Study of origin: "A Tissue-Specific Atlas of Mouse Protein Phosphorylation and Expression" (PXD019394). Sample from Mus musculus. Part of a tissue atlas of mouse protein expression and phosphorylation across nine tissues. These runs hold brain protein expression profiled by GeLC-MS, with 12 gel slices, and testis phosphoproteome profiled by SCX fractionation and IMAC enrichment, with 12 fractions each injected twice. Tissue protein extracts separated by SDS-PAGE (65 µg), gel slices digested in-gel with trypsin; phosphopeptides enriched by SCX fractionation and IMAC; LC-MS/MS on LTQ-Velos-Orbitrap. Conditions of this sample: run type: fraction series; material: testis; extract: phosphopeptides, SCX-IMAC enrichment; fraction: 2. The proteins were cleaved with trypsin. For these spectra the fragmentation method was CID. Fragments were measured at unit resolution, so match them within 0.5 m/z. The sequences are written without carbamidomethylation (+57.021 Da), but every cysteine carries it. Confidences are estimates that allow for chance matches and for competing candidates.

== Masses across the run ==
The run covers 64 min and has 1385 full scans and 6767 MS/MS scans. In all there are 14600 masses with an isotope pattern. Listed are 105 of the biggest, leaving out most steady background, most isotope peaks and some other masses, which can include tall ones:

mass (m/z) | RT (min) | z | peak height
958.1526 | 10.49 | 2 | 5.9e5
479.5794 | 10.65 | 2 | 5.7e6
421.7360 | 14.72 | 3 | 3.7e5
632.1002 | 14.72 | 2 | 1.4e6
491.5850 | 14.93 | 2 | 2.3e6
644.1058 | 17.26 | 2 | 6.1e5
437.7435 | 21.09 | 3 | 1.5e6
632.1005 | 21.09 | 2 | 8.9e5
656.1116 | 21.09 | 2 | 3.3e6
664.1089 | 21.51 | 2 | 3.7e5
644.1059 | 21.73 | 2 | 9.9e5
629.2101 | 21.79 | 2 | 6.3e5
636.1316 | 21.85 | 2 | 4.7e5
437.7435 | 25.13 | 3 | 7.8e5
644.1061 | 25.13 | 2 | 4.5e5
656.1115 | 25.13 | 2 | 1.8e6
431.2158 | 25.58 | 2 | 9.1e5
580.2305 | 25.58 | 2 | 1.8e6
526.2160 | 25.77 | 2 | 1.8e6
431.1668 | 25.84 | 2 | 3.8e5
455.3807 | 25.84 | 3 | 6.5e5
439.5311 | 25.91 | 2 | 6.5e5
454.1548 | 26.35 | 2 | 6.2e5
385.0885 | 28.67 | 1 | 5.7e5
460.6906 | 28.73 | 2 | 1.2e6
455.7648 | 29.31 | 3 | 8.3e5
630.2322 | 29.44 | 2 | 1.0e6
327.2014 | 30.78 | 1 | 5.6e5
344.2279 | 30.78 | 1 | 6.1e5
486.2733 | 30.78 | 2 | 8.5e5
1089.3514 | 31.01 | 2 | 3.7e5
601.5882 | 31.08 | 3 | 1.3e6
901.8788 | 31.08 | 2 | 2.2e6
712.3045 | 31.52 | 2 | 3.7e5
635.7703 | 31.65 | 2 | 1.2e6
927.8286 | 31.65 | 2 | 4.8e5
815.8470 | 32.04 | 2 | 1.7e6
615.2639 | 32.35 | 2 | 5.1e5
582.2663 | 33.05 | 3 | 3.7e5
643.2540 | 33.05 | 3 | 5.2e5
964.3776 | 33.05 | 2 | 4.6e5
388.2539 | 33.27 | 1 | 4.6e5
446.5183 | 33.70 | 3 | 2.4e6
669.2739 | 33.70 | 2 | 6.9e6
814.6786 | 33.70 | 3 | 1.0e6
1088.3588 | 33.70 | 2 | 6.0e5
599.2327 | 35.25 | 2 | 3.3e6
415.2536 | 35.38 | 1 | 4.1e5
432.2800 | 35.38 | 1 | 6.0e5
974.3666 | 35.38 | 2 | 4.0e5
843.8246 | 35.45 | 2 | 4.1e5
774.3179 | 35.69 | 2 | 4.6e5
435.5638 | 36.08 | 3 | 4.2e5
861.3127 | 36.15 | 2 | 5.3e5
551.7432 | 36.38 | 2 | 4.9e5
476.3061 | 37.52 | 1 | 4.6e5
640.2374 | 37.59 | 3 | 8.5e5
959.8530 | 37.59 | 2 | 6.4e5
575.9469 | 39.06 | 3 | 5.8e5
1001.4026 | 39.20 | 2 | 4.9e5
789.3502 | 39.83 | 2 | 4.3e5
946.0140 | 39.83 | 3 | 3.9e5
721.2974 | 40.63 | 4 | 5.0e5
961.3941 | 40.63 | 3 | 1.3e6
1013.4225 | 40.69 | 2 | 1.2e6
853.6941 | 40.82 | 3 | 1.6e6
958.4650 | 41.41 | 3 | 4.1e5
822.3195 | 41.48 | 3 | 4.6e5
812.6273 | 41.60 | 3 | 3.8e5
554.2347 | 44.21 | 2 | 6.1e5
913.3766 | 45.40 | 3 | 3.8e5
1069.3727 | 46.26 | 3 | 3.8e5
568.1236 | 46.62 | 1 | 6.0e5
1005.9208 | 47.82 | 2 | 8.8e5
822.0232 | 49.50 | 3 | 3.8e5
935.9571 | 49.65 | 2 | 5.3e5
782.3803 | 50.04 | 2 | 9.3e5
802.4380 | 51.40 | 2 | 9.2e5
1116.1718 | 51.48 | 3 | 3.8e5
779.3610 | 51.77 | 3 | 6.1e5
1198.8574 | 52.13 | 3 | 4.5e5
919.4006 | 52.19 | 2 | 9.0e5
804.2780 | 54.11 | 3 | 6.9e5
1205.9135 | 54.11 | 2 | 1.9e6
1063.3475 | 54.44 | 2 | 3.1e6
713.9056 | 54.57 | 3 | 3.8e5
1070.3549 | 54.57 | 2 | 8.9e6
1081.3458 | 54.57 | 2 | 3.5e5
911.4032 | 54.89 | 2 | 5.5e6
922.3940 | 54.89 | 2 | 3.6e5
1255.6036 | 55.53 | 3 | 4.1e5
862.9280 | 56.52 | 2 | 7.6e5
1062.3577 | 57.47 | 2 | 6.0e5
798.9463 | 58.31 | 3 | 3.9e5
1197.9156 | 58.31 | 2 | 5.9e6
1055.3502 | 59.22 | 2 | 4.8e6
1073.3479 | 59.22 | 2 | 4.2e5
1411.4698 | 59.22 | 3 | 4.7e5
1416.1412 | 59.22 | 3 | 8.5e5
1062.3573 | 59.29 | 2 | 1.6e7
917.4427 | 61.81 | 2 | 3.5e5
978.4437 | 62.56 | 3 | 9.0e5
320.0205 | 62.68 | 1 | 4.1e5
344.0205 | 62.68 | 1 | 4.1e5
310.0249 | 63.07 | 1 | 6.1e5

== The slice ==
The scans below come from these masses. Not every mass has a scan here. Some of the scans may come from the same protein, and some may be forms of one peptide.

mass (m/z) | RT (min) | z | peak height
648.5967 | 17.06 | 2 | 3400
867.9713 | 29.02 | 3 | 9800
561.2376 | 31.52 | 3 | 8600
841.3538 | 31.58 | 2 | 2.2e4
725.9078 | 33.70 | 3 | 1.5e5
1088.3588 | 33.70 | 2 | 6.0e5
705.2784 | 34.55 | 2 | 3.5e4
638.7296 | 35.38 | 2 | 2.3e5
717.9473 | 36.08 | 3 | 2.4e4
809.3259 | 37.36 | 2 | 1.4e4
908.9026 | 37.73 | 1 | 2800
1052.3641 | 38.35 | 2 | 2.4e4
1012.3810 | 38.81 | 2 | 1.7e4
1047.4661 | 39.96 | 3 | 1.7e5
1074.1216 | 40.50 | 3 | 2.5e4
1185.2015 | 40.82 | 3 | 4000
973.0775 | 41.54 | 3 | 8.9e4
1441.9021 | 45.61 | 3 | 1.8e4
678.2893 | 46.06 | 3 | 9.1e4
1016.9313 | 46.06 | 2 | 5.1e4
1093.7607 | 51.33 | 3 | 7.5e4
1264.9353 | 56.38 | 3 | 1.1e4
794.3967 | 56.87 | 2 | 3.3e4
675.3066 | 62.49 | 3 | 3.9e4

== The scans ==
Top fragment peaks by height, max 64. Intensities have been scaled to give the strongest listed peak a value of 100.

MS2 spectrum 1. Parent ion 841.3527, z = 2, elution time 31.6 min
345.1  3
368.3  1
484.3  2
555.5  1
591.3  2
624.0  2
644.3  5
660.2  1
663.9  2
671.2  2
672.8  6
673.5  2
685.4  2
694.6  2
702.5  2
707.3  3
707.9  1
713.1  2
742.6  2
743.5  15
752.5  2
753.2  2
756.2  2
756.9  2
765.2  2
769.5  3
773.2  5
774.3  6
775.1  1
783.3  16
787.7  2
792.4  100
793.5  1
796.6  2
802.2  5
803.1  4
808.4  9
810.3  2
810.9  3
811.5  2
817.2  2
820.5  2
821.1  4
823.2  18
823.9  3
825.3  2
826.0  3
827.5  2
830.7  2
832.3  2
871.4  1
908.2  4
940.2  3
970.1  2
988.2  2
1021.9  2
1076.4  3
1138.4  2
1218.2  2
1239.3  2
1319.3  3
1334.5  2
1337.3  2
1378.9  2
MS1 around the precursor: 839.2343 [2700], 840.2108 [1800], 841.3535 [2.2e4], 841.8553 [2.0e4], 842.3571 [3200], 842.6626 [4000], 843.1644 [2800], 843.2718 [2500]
Annotated peaks: 345.1 [y3], 591.3 [b5], 644.3 [y6], 660.2 [b6-H3PO4], 672.8 [y11^2+], 707.3 [y12-H3PO4^2+], 773.2 [b7-H3PO4], 783.3 [y13-H2O^2+ or y13-NH3^2+], 792.4 [p-H3PO4^2+], 940.2 [b8-H3PO4], 1138.4 [b10-H3PO4], 1319.3 [b11-H2O], 1337.3 [b11]
Likeliest peptide: VAS[Phospho]PRS[Phospho]LS[Phospho]PTTPTK [0.95]
Protein: Structure-specific endonuclease subunit SLX4 (Slx4, Q6P1D7)

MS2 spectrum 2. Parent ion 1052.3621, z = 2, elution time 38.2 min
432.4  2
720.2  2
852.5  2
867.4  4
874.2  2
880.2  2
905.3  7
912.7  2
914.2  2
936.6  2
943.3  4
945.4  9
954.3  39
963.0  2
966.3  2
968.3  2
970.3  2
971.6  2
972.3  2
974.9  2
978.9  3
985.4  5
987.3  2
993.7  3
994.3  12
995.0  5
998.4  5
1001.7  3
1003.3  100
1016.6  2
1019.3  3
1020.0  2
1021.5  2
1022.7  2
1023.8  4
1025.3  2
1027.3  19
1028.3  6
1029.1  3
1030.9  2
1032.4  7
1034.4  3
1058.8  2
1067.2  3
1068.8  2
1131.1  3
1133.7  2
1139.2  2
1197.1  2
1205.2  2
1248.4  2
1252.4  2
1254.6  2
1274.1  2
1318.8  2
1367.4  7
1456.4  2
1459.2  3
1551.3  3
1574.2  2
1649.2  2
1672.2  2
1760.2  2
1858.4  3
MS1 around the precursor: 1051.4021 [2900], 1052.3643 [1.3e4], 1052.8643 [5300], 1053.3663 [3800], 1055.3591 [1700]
Annotated peaks: 720.2 [b7-NH3], 852.5 [b8], 867.4 [b9-H3PO4], 874.2 [y8-H3PO4], 954.3 [y8-H2O], 972.3 [y8], 1003.3 [p-H3PO4^2+], 1034.4 [b10-H3PO4], 1139.2 [y9], 1252.4 [y10], 1367.4 [y11], 1551.3 [y13-H3PO4], 1858.4 [b16]
Likeliest peptide: LGNGIS[Phospho]DDLS[Phospho]S[Phospho]EEDGEAR [0.80]; or none of these [0.20]
Protein: Protein PHTF1 (Phtf1, Q9QZ09), if the peptide is right

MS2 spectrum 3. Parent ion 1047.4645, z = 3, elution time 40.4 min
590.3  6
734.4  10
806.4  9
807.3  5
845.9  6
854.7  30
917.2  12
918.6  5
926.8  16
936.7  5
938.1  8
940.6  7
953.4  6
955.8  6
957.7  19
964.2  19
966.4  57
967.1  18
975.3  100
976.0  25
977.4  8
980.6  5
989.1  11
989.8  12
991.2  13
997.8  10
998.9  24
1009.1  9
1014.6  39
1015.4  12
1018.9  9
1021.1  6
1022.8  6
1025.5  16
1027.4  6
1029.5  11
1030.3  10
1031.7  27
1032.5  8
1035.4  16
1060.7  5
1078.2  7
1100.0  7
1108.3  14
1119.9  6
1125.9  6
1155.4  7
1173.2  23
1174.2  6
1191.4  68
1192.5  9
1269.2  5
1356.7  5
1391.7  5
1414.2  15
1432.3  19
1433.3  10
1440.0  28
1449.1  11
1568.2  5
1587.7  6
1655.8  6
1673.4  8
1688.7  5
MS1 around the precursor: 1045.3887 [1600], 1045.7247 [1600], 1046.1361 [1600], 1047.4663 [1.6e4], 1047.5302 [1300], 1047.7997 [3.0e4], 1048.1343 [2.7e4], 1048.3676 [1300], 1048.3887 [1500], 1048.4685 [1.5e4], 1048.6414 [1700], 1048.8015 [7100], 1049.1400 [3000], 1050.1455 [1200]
Annotated peaks: 734.4 [y15^2+], 806.4 [y17^2+], 854.7 [y18^2+], 926.8 [y20^2+], 975.3 [y21^2+], 991.2 [b10], 997.8 [b21^2+ or b22-H3PO4^2+], 1014.6 [p-H3PO4^3+], 1022.8 [y22-H2O^2+], 1031.7 [y22^2+], 1078.2 [b11], 1125.9 [y24^2+], 1191.4 [b12], 1192.5 [b12 isotope], 1414.2 [y31-H3PO4^2+], 1440.0 [b31-H2O^2+], 1449.1 [b31^2+], 1673.4 [b18]
Likeliest peptide: TNLTSQSSATSLPGSPGSPGS[Phospho]PGSPGS[Phospho]PGSVPK [0.30]; or TNLTSQSSATSLPGSPGSPGSPGS[Phospho]PGS[Phospho]PGSVPK [0.20]; or TNLTSQSSATSLPGSPGSPGS[Phospho]PGS[Phospho]PGSPGSVPK [0.10]; or TNLTSQSSATSLPGSPGS[Phospho]PGSPGSPGS[Phospho]PGSVPK [0.10]; or none of these [0.30]
Protein: Serine/threonine-protein phosphatase 4 regulatory subunit 3A (Ppp4r3a, Q6P2K6), if the peptide is right

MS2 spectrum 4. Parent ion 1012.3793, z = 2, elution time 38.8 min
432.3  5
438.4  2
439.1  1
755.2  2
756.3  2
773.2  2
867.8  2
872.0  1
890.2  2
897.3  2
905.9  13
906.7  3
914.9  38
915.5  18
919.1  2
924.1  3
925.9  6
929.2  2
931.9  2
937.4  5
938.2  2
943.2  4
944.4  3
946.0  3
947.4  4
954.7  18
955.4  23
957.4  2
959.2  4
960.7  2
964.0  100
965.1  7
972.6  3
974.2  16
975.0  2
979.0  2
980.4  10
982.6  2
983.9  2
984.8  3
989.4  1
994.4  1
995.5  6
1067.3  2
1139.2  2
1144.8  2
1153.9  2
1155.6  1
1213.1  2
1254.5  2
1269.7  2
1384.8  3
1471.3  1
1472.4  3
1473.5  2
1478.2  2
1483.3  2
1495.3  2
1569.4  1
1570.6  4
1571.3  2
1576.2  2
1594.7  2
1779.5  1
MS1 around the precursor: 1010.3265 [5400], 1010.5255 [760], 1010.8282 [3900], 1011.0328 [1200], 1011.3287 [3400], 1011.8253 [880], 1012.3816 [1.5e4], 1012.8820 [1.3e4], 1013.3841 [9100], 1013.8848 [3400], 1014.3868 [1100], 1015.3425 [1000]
Annotated peaks: 432.3 [y4], 937.4 [a9], 947.4 [b9-H2O], 954.7 [b10-H3PO4], 955.4 [y8-NH3]
Likeliest peptide: LGNGIS[Phospho]DDLSS[Phospho]EEDGEAR [0.50]; or LGNGISDDLS[Phospho]S[Phospho]EEDGEAR [0.30]; or LGNGIS[Phospho]DDLS[Phospho]SEEDGEAR [0.10]
Protein: Protein PHTF1 (Phtf1, Q9QZ09)

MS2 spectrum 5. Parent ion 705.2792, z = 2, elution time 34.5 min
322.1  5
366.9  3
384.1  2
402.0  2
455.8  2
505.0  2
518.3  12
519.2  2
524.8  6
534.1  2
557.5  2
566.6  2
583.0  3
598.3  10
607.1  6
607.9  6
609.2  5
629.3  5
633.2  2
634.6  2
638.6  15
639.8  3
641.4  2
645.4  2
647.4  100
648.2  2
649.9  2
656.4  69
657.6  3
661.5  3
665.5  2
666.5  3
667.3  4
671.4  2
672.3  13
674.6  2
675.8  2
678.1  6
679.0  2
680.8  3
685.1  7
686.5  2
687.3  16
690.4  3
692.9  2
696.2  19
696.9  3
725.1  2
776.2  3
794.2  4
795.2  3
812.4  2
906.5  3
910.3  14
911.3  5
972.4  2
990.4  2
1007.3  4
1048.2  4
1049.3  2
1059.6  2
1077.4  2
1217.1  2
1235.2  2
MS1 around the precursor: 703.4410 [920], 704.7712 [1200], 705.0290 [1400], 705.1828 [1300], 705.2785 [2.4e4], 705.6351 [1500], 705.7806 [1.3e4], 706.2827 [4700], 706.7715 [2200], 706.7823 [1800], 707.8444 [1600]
Annotated peaks: 322.1 [y2], 402.0 [b5-H3PO4], 518.3 [y4], 519.2 [y4 isotope], 633.2 [y10^2+], 656.4 [p-H3PO4^2+], 667.3 [y5-H2O], 685.1 [y5], 696.2 [p-H2O^2+], 794.2 [b8-H3PO4], 812.4 [y7-H3PO4], 910.3 [y7], 911.3 [y7 isotope], 990.4 [b10-H3PO4]
Likeliest peptide: SGTSS[Phospho]PQS[Phospho]PVFR [0.85]; or SGTS[Phospho]SPQS[Phospho]PVFR [0.10]
Protein: Actin filament-associated protein 1 (Afap1, Q80YS6)

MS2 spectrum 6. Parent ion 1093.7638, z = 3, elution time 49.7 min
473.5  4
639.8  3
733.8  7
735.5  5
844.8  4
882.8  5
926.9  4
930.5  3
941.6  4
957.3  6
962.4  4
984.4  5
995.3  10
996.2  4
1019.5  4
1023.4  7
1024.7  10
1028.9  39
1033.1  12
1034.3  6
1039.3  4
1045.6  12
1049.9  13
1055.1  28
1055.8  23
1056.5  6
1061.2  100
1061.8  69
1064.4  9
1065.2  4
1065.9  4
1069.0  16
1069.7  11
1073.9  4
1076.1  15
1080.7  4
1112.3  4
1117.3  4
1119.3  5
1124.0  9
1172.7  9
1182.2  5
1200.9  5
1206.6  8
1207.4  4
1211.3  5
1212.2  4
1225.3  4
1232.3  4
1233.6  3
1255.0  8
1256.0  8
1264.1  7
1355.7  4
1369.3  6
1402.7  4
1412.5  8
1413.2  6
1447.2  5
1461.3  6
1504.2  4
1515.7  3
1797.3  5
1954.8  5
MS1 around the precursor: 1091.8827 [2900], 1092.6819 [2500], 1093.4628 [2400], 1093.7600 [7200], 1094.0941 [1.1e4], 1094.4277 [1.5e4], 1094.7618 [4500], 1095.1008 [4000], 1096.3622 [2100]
Annotated peaks: 1024.7 [y16^2+], 1033.1 [y17-H3PO4^2+], 1061.2 [p-H3PO4^3+], 1182.2 [y19^2+], 1206.6 [y20-H3PO4^2+], 1233.6 [b21-H2O^2+], 1412.5 [b24-NH3^2+ or b24-H2O^2+], 1504.2 [b26-H3PO4^2+], 1954.8 [b17-H3PO4]
Likeliest peptide: LSLNNDIFEADS[Phospho]DS[Phospho]DQQSDTKEDIS[Phospho]PR [0.20]; or LSLNNDIFEADS[Phospho]DS[Phospho]DQQS[Phospho]DTKEDISPR [0.15]; or LSLNNDIFEADS[Phospho]DSDQQS[Phospho]DTKEDIS[Phospho]PR [0.10]; or LSLNNDIFEADSDSDQQS[Phospho]DT[Phospho]KEDIS[Phospho]PR [0.05]; or none of these [0.50]
Protein: M-phase phosphoprotein 8 (Mphosph8, Q3TYA6), if the peptide is right

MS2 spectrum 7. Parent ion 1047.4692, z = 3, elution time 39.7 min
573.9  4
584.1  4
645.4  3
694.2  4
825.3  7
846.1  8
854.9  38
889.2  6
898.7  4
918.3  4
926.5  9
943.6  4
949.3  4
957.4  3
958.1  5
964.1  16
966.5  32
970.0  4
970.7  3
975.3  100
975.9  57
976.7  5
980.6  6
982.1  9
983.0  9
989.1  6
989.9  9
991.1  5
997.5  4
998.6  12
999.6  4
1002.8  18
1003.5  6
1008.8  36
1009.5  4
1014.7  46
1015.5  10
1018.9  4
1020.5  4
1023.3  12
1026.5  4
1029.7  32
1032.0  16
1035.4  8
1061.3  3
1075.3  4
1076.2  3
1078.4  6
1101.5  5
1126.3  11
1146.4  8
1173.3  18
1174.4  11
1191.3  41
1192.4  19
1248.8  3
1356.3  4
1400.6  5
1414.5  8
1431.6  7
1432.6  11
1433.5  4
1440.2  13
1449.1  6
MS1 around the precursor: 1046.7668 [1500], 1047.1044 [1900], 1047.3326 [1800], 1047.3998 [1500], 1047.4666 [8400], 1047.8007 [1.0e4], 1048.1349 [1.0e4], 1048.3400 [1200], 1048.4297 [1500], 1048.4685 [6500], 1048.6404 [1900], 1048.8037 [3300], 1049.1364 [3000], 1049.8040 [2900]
Annotated peaks: 825.3 [y9], 846.1 [y18-H2O^2+], 854.9 [y18^2+], 975.3 [y21^2+], 997.5 [b22-H3PO4^2+], 1014.7 [p-H3PO4^3+], 1023.3 [y22-H2O^2+ or y22-NH3^2+], 1032.0 [y22^2+], 1078.4 [b11], 1126.3 [y24^2+], 1191.3 [b12], 1192.4 [b12 isotope], 1248.8 [y27^2+], 1414.5 [b15-H2O or y31-H3PO4^2+], 1432.6 [b15], 1433.5 [b15 isotope], 1440.2 [b31-H2O^2+]
Likeliest peptide: TNLTSQSSATSLPGSPGS[Phospho]PGSPGS[Phospho]PGSPGSVPK [0.45]; or TNLTSQSSATSLPGSPGS[Phospho]PGSPGSPGS[Phospho]PGSVPK [0.30]; or TNLTSQSSATSLPGSPGS[Phospho]PGSPGSPGSPGS[Phospho]VPK [0.05]; or none of these [0.20]
Protein: Serine/threonine-protein phosphatase 4 regulatory subunit 3A (Ppp4r3a, Q6P2K6), if the peptide is right

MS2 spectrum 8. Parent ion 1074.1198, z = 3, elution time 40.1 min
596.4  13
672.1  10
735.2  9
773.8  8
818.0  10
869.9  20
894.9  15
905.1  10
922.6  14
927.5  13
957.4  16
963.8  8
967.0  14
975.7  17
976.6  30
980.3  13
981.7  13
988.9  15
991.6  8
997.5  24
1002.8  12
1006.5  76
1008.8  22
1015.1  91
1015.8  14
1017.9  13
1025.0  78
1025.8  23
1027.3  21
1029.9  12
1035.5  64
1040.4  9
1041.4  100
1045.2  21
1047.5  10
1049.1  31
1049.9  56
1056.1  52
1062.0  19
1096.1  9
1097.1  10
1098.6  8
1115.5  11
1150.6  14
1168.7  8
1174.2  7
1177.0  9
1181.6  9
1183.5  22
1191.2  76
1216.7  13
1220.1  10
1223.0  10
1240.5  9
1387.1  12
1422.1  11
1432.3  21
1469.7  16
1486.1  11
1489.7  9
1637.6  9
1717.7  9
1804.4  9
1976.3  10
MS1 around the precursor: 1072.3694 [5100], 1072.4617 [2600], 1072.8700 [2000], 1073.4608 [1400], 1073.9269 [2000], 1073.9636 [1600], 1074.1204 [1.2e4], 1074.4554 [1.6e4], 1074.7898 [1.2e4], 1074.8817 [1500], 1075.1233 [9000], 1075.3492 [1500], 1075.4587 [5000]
Annotated peaks: 818.0 [y16^2+], 894.9 [y18^2+], 905.1 [y9], 967.0 [y20^2+], 988.9 [b21-H3PO4^2+], 1015.1 [y21^2+], 1041.4 [p-H3PO4^3+], 1049.1 [y11], 1115.5 [y23^2+], 1174.2 [b12-NH3], 1191.2 [b12], 1432.3 [b15]
Likeliest peptide: TNLTSQSSATSLPGSPGS[Phospho]PGS[Phospho]PGSPGS[Phospho]PGSVPK [0.25]; or TNLTSQSSATSLPGSPGS[Phospho]PGS[Phospho]PGS[Phospho]PGSPGSVPK [0.05]; or TNLTSQSSATSLPGSPGS[Phospho]PGSPGS[Phospho]PGS[Phospho]PGSVPK [0.05]; or none of these [0.65]
Protein: Serine/threonine-protein phosphatase 4 regulatory subunit 3A (Ppp4r3a, Q6P2K6), if the peptide is right

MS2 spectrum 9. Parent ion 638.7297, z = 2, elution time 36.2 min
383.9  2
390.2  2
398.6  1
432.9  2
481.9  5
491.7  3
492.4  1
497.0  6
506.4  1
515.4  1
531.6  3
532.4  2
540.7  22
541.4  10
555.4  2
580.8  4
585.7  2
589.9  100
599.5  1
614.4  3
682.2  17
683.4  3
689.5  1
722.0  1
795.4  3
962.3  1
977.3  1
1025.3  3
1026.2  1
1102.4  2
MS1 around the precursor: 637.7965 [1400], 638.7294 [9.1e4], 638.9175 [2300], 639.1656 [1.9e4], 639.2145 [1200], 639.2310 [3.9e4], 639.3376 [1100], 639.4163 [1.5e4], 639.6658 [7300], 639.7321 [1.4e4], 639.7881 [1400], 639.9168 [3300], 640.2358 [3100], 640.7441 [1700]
Annotated peaks: 383.9 [b3-H3PO4], 432.9 [y7-H3PO4^2+], 497.0 [b4-H3PO4], 589.9 [p-H3PO4^2+], 682.2 [y5], 795.4 [y6]
Likeliest peptide: S[Phospho]FS[Phospho]IS[Phospho]PSRR [0.60]; or S[Phospho]FSIS[Phospho]PS[Phospho]RR [0.30]; or S[Phospho]FS[Phospho]ISPS[Phospho]RR [0.10]
Protein: Protein SON (Son, Q9QX47)

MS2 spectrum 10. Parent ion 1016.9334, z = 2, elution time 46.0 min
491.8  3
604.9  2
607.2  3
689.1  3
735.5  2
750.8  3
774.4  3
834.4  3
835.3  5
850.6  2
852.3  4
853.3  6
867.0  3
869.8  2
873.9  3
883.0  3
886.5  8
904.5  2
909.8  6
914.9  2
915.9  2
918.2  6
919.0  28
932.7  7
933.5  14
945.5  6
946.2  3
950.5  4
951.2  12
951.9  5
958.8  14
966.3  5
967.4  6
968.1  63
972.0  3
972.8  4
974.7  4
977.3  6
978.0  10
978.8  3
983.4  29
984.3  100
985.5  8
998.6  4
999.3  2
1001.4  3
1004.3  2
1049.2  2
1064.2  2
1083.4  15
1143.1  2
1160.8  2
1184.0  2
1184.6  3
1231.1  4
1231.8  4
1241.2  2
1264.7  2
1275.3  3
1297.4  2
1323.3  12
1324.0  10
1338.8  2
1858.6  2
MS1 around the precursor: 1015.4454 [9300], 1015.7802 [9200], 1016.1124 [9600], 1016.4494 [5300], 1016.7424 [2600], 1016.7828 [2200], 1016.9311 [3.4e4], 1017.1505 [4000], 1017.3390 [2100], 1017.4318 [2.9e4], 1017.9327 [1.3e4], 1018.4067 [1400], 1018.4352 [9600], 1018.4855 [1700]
Annotated peaks: 607.2 [y5], 774.4 [y6], 852.3 [b8-H3PO4], 867.0 [y15-H3PO4^2+], 886.5 [y8-H3PO4], 933.5 [b8-NH3], 951.2 [b9-H3PO4], 966.3 [y8-H2O], 967.4 [y8-NH3], 968.1 [p-H3PO4^2+], 984.3 [y8], 1049.2 [b9], 1083.4 [y9], 1184.6 [y10], 1858.6 [b16]
Likeliest peptide: SDS[Phospho]QAS[Phospho]LTVPLS[Phospho]PHVVR [0.70]; or S[Phospho]DS[Phospho]QASLTVPLS[Phospho]PHVVR [0.10]; or S[Phospho]DSQAS[Phospho]LTVPLS[Phospho]PHVVR [0.10]
Protein: Guanine nucleotide exchange protein SMCR8 (Smcr8, Q3UMB5)

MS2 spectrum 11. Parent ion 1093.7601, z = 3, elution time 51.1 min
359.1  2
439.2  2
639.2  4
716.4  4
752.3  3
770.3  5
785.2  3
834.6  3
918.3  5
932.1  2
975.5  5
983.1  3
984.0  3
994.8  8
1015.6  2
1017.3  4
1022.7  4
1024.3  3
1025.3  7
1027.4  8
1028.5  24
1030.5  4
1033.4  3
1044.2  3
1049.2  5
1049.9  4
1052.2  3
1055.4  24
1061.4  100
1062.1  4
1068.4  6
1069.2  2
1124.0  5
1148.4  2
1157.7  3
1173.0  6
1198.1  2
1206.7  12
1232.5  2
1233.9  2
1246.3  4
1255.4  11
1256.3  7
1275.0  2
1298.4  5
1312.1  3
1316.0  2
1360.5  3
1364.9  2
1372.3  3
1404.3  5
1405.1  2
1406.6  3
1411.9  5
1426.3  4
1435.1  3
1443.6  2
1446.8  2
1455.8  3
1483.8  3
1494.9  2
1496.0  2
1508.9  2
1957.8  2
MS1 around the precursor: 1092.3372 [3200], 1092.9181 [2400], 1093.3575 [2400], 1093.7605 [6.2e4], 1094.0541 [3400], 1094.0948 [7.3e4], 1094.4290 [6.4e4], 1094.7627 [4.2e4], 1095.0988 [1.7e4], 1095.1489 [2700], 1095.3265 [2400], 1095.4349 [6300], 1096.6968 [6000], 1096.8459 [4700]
Annotated peaks: 359.1 [y3], 716.4 [y6], 752.3 [b7-H2O], 770.3 [b7], 834.6 [y14-H3PO4^2+], 975.5 [y16-H3PO4^2+], 1024.3 [y16^2+], 1028.5 [b9-H2O], 1061.4 [p-H3PO4^3+], 1068.4 [y18-H3PO4^2+], 1206.7 [y20-H3PO4^2+], 1232.5 [b11], 1233.9 [b21-H3PO4^2+], 1255.4 [y20^2+], 1298.4 [b22-H3PO4^2+], 1312.1 [y21^2+], 1455.8 [b25-H3PO4^2+]
Likeliest peptide: LSLNNDIFEADS[Phospho]DS[Phospho]DQQS[Phospho]DTKEDISPR [0.20]; or LSLNNDIFEADS[Phospho]DS[Phospho]DQQSDT[Phospho]KEDISPR [0.15]; or LSLNNDIFEADS[Phospho]DS[Phospho]DQQSDTKEDIS[Phospho]PR [0.15]; or LSLNNDIFEADS[Phospho]DSDQQS[Phospho]DT[Phospho]KEDISPR [0.10]; or none of these [0.40]
Protein: M-phase phosphoprotein 8 (Mphosph8, Q3TYA6), if the peptide is right

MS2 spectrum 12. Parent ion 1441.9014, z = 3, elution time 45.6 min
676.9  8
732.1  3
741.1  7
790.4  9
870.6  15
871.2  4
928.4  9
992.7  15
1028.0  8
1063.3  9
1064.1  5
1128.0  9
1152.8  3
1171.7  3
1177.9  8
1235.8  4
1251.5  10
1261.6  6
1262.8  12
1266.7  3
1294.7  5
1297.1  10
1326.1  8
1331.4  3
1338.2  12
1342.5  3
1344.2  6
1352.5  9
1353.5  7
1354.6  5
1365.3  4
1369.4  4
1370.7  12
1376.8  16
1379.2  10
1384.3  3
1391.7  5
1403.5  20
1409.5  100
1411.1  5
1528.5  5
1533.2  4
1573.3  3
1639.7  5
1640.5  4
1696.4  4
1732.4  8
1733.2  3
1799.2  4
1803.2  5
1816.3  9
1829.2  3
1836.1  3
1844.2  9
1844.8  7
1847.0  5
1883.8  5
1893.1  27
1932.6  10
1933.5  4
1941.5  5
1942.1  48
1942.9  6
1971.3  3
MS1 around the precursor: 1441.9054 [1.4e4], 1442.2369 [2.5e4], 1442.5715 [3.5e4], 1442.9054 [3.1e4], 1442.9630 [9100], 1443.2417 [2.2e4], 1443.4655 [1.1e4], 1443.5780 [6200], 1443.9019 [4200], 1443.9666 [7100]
Annotated peaks: 676.9 [y12^2+ or b13-H3PO4^2+], 741.1 [y13^2+], 790.4 [y14^2+], 870.6 [y15^2+ or y24-H3PO4^3+], 928.4 [y16^2+], 992.7 [y17^2+], 1028.0 [y18^2+], 1063.3 [b11-H3PO4 or y19^2+], 1128.0 [y20^2+], 1177.9 [y21^2+], 1251.5 [y11], 1262.8 [y33^3+], 1297.1 [y23^2+], 1352.5 [b13-H3PO4 or y12], 1409.5 [p-H3PO4^3+], 1533.2 [y27-H3PO4^2+], 1573.3 [y27-H2O^2+], 1639.7 [y28^2+], 1732.4 [b15], 1836.1 [y31^2+], 1844.2 [y33-H3PO4^2+], 1893.1 [y33^2+ or y34-H3PO4^2+], 1942.1 [y34^2+]
Likeliest peptide: AELQPGGPS[Phospho]EDECS[Phospho]DAS[Phospho]VEAAEDCVQTPDIQDDVPKPK [0.80]; or none of these [0.20]
Protein: PIN2/TERF1-interacting telomerase inhibitor 1 (Pinx1, Q9CZX5), if the peptide is right

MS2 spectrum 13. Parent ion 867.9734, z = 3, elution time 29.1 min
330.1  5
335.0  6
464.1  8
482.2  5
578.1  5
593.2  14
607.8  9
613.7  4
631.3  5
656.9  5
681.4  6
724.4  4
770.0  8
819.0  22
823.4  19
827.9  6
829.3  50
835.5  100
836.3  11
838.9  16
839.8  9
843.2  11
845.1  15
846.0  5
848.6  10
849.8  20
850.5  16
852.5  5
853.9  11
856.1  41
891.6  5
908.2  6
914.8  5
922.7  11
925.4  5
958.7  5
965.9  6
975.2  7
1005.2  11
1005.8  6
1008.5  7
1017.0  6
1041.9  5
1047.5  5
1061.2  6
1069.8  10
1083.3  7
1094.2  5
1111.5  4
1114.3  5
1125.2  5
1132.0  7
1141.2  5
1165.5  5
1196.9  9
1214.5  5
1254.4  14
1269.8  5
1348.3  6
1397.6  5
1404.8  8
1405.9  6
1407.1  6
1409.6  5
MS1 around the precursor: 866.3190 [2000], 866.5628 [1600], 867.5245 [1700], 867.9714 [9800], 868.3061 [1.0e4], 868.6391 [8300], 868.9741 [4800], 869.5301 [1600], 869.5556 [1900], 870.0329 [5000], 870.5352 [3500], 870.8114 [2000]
Annotated peaks: 335.0 [y2], 464.1 [y3], 482.2 [y8-H3PO4^2+], 593.2 [y4], 631.3 [y10^2+], 829.3 [b16^2+], 835.5 [p-H3PO4^3+], 838.9 [y14^2+], 922.7 [y15^2+], 925.4 [b10-H3PO4], 965.9 [y16^2+], 1005.2 [b19^2+ or b10-H2O], 1069.8 [b20^2+], 1114.3 [y9-H2O], 1214.5 [b22^2+], 1254.4 [b12], 1348.3 [y11]
Likeliest peptide: SPTPSTTSS[Phospho]PCASEADS[Phospho]GEEECR [0.80]; or S[Phospho]PTPSTTSSPCASEADS[Phospho]GEEECR [0.05]; or none of these [0.15]
Protein: Protein phosphatase Slingshot homolog 2 (Ssh2, Q5SW75)

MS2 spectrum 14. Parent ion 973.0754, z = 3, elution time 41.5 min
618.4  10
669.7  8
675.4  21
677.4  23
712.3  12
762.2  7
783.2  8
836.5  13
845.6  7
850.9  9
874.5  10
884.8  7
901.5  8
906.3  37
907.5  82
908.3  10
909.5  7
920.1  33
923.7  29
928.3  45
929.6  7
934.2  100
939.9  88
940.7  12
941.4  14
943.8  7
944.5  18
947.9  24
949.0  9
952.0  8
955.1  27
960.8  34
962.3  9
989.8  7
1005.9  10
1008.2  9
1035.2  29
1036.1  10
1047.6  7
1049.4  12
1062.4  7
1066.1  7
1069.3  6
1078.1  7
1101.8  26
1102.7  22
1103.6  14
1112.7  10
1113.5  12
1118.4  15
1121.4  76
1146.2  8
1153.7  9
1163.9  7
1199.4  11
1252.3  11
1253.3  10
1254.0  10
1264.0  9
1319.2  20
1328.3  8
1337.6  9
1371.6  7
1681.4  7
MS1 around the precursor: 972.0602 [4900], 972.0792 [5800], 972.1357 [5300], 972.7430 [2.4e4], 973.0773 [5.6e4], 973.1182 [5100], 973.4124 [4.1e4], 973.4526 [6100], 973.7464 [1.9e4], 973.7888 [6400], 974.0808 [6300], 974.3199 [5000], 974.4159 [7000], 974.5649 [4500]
Annotated peaks: 618.4 [y11^2+], 675.4 [b7 or y12^2+], 677.4 [y6], 762.2 [b8], 850.9 [y15^2+], 884.8 [b17^2+], 906.3 [y8], 934.2 [y16^2+], 939.9 [p-H3PO4^3+], 941.4 [b18^2+], 944.5 [b10-H2O], 962.3 [b10], 1005.9 [b19^2+], 1035.2 [y9], 1036.1 [y9 isotope], 1047.6 [b20-H2O^2+], 1049.4 [b11], 1078.1 [y19^2+], 1118.4 [b12-H3PO4], 1121.4 [y20^2+], 1163.9 [b22^2+], 1199.4 [y22^2+ or b12-NH3], 1264.0 [y23^2+], 1319.2 [b25-H2O^2+], 1328.3 [b25^2+], 1371.6 [b26^2+], 1681.4 [b16]
Likeliest peptide: SQSSEGVSSLSS[Phospho]S[Phospho]PSNSLETQSQSLSR at M+1 [0.30]; or SQSSEGVSSLSSS[Phospho]PS[Phospho]NSLETQSQSLSR at M+1 [0.15]; or SQSSEGVSSLSSS[Phospho]PSNS[Phospho]LETQSQSLSR at M+1 [0.15]; or SQSSEGVSSLSS[Phospho]SPS[Phospho]NSLETQSQSLSR at M+1 [0.10]; or none of these [0.30]
Protein: Ubiquitin conjugation factor E4 B (Ube4b, Q9ES00), if the peptide is right

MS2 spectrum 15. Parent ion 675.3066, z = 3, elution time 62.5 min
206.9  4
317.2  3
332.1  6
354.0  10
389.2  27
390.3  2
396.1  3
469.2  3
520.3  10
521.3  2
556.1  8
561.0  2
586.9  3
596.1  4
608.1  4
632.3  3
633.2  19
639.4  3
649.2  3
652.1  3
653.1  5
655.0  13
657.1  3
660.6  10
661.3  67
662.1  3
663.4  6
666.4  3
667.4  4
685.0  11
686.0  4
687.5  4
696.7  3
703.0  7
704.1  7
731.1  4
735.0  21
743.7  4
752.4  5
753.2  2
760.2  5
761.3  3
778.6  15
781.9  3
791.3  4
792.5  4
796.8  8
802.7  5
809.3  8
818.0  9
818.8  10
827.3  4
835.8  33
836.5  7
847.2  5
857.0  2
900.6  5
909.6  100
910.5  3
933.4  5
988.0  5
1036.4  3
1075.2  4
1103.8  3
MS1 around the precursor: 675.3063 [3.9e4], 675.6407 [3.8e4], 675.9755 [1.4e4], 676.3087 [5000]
Annotated peaks: 206.9 [b1], 332.1 [y3], 354.0 [b2], 389.2 [y4], 390.3 [y4 isotope], 469.2 [b3], 520.3 [y5], 521.3 [y5 isotope], 556.1 [b4], 633.2 [y6], 660.6 [b12^2+], 661.3 [y14^2+], 735.0 [y15^2+], 760.2 [b6], 778.6 [y16^2+], 791.3 [y8], 809.3 [b15-H2O^2+], 818.8 [b15^2+], 835.8 [y17^2+], 909.6 [y18^2+], 1036.4 [y11], 1075.2 [b9]
Likeliest peptide: [Carbamyl]-YFDSFGDLSSASAIMGNAK [0.80]; or none of these [0.20]
Protein: Hemoglobin subunit beta-1 (Hbb-b1, P02088) (or a close relative), if the peptide is right

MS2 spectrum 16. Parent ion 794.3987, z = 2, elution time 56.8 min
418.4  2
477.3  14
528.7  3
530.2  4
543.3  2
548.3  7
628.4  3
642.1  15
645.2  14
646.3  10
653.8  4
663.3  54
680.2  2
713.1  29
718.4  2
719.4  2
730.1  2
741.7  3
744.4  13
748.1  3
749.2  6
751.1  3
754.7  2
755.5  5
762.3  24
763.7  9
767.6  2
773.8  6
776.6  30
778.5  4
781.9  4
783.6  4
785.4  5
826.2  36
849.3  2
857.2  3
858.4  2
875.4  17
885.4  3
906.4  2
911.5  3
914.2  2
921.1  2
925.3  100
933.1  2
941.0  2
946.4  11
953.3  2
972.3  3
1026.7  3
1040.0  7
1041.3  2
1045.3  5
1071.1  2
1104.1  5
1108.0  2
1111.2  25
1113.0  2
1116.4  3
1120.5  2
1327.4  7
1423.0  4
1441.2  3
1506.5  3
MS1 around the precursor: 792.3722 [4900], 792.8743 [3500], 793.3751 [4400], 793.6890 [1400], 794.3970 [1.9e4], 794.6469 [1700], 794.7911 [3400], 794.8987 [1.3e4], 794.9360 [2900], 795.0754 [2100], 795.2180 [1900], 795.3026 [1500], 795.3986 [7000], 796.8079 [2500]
Annotated peaks: 477.3 [y4], 548.3 [y5], 642.1 [b6], 645.2 [y6-H2O], 663.3 [y6], 713.1 [b7], 744.4 [y14^2+ or y7-H2O], 762.3 [y7], 785.4 [p-H2O^2+], 826.2 [b8], 857.2 [y8-H2O], 875.4 [y8], 925.3 [b9], 946.4 [y9], 1111.2 [b11], 1327.4 [b13]
Likeliest peptide: [Carbamyl]-GLADELALVDADTNK [0.90]
Protein: L-lactate dehydrogenase C chain (Ldhc, P00342)

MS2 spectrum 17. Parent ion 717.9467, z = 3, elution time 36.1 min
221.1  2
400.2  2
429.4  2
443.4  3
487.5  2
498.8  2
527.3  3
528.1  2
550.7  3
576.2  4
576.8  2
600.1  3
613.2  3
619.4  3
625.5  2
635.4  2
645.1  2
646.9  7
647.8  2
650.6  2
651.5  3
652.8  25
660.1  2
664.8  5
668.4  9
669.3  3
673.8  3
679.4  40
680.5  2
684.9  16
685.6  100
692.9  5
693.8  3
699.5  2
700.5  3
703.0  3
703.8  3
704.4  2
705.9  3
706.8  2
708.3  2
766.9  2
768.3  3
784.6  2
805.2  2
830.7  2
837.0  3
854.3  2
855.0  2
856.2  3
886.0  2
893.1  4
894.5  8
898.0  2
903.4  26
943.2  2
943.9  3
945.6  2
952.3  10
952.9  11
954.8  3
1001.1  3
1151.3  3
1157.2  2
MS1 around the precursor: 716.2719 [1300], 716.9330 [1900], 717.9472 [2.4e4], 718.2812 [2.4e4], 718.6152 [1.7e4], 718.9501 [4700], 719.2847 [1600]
Annotated peaks: 527.3 [y9-H3PO4^2+], 660.1 [y11-H3PO4^2+], 685.6 [p-H3PO4^3+], 830.7 [y13^2+], 856.2 [y7], 898.0 [b15-H3PO4^2+], 903.4 [y15-H3PO4^2+], 952.3 [y15^2+], 1001.1 [b8]
Likeliest peptide: TFDQKDS[Phospho]VS[Phospho]QS[Phospho]SDQVLK [0.30]; or TFDQKDS[Phospho]VS[Phospho]QSS[Phospho]DQVLK [0.30]; or TFDQKDS[Phospho]VSQS[Phospho]S[Phospho]DQVLK [0.10]; or T[Phospho]FDQKDSVS[Phospho]QS[Phospho]SDQVLK [0.10]; or none of these [0.20]
Protein: Isoform 2 of Telomere repeats-binding bouquet formation protein 1 (Terb1, Q8C0V1-2) (or a close relative), if the peptide is right

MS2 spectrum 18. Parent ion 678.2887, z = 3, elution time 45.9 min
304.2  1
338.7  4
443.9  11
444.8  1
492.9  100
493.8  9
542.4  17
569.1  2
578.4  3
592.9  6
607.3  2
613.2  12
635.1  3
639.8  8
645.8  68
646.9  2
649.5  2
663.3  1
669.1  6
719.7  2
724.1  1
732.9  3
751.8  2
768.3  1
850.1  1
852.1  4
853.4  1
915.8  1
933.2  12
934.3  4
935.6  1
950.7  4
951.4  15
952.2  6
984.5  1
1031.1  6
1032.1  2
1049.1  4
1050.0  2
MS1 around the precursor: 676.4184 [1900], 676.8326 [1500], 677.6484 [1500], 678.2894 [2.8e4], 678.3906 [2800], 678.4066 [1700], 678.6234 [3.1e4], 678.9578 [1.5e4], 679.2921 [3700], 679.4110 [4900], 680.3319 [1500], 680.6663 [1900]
Annotated peaks: 338.7 [y6-H3PO4^2+], 443.9 [y8-H3PO4^2+], 492.9 [y8^2+], 542.4 [y9^2+], 578.4 [y15-H3PO4^3+], 592.9 [y10^2+], 607.3 [y5], 645.8 [p-H3PO4^3+], 732.9 [y12^2+], 852.1 [b8-H3PO4], 933.2 [b8-NH3], 934.3 [b8-NH3 isotope], 951.4 [b9-H3PO4], 952.2 [b9-H3PO4 isotope], 984.5 [y8]
Likeliest peptide: SDS[Phospho]QAS[Phospho]LTVPLS[Phospho]PHVVR [0.65]; or S[Phospho]DSQAS[Phospho]LTVPLS[Phospho]PHVVR [0.30]
Protein: Guanine nucleotide exchange protein SMCR8 (Smcr8, Q3UMB5)

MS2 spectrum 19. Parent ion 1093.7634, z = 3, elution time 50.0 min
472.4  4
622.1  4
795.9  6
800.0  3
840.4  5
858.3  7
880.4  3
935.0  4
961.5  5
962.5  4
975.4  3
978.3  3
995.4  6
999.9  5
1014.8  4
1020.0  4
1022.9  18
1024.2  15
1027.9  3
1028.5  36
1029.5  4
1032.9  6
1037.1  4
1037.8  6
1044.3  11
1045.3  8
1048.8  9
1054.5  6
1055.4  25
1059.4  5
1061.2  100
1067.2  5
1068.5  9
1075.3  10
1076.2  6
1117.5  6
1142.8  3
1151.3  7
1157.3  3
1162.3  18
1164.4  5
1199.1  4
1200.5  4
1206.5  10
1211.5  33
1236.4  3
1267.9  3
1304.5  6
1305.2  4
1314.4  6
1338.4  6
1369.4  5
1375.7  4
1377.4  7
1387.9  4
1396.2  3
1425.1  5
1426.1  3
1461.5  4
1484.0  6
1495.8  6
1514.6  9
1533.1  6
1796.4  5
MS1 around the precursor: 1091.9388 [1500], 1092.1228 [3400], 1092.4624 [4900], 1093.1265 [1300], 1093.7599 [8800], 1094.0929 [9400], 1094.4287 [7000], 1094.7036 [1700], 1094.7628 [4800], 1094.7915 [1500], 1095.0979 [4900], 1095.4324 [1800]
Annotated peaks: 800.0 [y13^2+], 975.4 [y16-H3PO4^2+], 1024.2 [y16^2+], 1028.5 [b9-H2O], 1032.9 [y17-H3PO4^2+], 1061.2 [p-H3PO4^3+], 1068.5 [y18-H3PO4^2+], 1206.5 [y20-H3PO4^2+], 1369.4 [y22^2+], 1514.6 [b13]
Likeliest peptide: LSLNNDIFEADS[Phospho]DS[Phospho]DQQSDTKEDIS[Phospho]PR [0.30]; or LSLNNDIFEADS[Phospho]DSDQQS[Phospho]DTKEDIS[Phospho]PR [0.15]; or LSLNNDIFEADS[Phospho]DS[Phospho]DQQS[Phospho]DTKEDISPR [0.10]; or LSLNNDIFEADS[Phospho]DS[Phospho]DQQSDT[Phospho]KEDISPR [0.05]; or none of these [0.40]
Protein: M-phase phosphoprotein 8 (Mphosph8, Q3TYA6), if the peptide is right

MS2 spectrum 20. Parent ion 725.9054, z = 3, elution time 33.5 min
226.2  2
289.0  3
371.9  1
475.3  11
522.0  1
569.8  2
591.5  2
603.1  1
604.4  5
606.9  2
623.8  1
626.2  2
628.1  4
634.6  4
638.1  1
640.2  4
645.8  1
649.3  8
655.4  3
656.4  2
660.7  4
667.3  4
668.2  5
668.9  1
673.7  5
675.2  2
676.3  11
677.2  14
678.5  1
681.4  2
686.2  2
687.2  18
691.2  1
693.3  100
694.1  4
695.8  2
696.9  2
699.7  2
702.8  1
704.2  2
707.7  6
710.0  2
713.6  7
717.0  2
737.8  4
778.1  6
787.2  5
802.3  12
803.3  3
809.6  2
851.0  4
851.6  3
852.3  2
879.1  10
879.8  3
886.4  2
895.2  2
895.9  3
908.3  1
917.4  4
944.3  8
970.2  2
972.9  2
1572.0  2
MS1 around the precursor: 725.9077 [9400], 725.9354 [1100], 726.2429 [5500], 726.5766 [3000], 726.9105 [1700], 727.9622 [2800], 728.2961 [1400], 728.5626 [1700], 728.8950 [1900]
Annotated peaks: 475.3 [y5], 604.4 [y6], 640.2 [y11-H2O^2+], 649.3 [y11^2+], 693.3 [p-H3PO4^3+], 737.8 [b12-H3PO4^2+], 802.3 [b13-H3PO4^2+], 879.8 [b14^2+], 917.4 [y9-H3PO4], 944.3 [b15^2+], 972.9 [b16^2+]
Likeliest peptide: IACEEEFS[Phospho]DS[Phospho]DEEGEGGR [0.90]
Protein: Histone deacetylase 1 (Hdac1, O09106)

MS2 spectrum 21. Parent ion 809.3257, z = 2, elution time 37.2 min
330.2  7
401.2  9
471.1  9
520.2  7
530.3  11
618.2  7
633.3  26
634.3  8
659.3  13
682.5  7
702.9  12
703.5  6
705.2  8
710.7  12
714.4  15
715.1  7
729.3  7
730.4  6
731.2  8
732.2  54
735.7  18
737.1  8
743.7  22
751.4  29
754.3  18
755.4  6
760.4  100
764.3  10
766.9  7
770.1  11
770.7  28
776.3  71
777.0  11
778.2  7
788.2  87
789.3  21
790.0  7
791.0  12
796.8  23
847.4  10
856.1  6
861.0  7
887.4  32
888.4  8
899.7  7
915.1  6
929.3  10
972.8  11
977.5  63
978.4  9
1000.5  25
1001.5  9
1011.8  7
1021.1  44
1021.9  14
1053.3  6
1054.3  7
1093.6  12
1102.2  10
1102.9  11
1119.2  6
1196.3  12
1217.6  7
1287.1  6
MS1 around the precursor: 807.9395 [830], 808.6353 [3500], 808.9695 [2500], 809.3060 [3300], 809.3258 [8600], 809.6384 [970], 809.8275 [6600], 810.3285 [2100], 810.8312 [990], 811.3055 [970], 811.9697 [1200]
Annotated peaks: 401.2 [y3], 520.2 [b5-H3PO4], 530.3 [y4], 618.2 [b5], 633.3 [b6-H3PO4], 634.3 [b6-H3PO4 isotope], 659.3 [y5], 731.2 [b6], 732.2 [b7-H3PO4], 760.4 [p-H3PO4^2+], 788.2 [y6], 789.3 [y6 isotope], 887.4 [y7], 888.4 [y7 isotope], 1000.5 [y8], 1001.5 [y8 isotope]
Likeliest peptide: S[Phospho]SS[Phospho]PVLVEEEPER [0.55]; or SS[Phospho]S[Phospho]PVLVEEEPER [0.35]; or S[Phospho]S[Phospho]SPVLVEEEPER [0.10]
Protein: Phosphatase and actin regulator 4 (Phactr4, Q501J7)

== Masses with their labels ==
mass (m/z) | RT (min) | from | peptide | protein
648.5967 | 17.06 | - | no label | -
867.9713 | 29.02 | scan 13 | SPTPSTTSS[Phospho]PCASEADS[Phospho]GEEECR (site uncertain) | Ssh2
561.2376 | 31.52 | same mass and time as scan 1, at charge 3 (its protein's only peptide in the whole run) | VAS[Phospho]PRS[Phospho]LS[Phospho]PTTPTK | Slx4 (rests on one peptide)
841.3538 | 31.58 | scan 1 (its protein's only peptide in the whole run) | VAS[Phospho]PRS[Phospho]LS[Phospho]PTTPTK | Slx4 (rests on one peptide)
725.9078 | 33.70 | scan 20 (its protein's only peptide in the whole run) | IACEEEFS[Phospho]DS[Phospho]DEEGEGGR | Hdac1 (rests on one peptide)
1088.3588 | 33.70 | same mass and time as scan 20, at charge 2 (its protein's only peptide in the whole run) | IACEEEFS[Phospho]DS[Phospho]DEEGEGGR | Hdac1 (rests on one peptide)
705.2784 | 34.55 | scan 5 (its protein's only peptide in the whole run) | SGTSS[Phospho]PQS[Phospho]PVFR (site uncertain) | Afap1 (rests on one peptide)
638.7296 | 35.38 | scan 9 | S[Phospho]FS[Phospho]IS[Phospho]PSRR (site uncertain) | Son
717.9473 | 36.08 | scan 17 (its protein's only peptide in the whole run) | TFDQKDS[Phospho]VS[Phospho]QS[Phospho]SDQVLK (only a guess) | Terb1 (or a close relative), if the peptide is right (rests on one peptide)
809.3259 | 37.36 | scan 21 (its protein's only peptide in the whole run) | S[Phospho]SS[Phospho]PVLVEEEPER (site uncertain) | Phactr4 (rests on one peptide)
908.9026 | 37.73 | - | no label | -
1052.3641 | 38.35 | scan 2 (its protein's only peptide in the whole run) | LGNGIS[Phospho]DDLS[Phospho]S[Phospho]EEDGEAR (uncertain) | Phtf1, if the peptide is right (rests on one peptide)
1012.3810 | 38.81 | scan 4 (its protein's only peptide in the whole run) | LGNGIS[Phospho]DDLSS[Phospho]EEDGEAR (site uncertain) | Phtf1 (rests on one peptide)
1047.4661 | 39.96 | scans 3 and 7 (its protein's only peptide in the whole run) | TNLTSQSSATSLPGSPGS[Phospho]PGSPGS[Phospho]PGSPGSVPK (only a guess) | Ppp4r3a, if the peptide is right (rests on one peptide)
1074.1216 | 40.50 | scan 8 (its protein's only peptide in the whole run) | TNLTSQSSATSLPGSPGS[Phospho]PGS[Phospho]PGSPGS[Phospho]PGSVPK (only a guess) | Ppp4r3a, if the peptide is right (rests on one peptide)
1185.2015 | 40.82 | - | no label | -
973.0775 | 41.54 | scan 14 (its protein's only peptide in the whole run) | SQSSEGVSSLSS[Phospho]S[Phospho]PSNSLETQSQSLSR at M+1 (only a guess) | Ube4b, if the peptide is right (rests on one peptide)
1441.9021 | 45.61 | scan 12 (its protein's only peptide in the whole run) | AELQPGGPS[Phospho]EDECS[Phospho]DAS[Phospho]VEAAEDCVQTPDIQDDVPKPK (uncertain) | Pinx1, if the peptide is right (rests on one peptide)
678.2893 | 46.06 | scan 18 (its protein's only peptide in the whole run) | SDS[Phospho]QAS[Phospho]LTVPLS[Phospho]PHVVR (site uncertain) | Smcr8 (rests on one peptide)
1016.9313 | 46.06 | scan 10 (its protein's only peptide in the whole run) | SDS[Phospho]QAS[Phospho]LTVPLS[Phospho]PHVVR (site uncertain) | Smcr8 (rests on one peptide)
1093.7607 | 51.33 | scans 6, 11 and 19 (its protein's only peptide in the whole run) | LSLNNDIFEADS[Phospho]DS[Phospho]DQQSDTKEDIS[Phospho]PR (only a guess) | Mphosph8, if the peptide is right (rests on one peptide)
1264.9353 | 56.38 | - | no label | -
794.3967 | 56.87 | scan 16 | [Carbamyl]-GLADELALVDADTNK | Ldhc
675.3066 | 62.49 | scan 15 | [Carbamyl]-YFDSFGDLSSASAIMGNAK (uncertain) | Hbb-b1 (or a close relative), if the peptide is right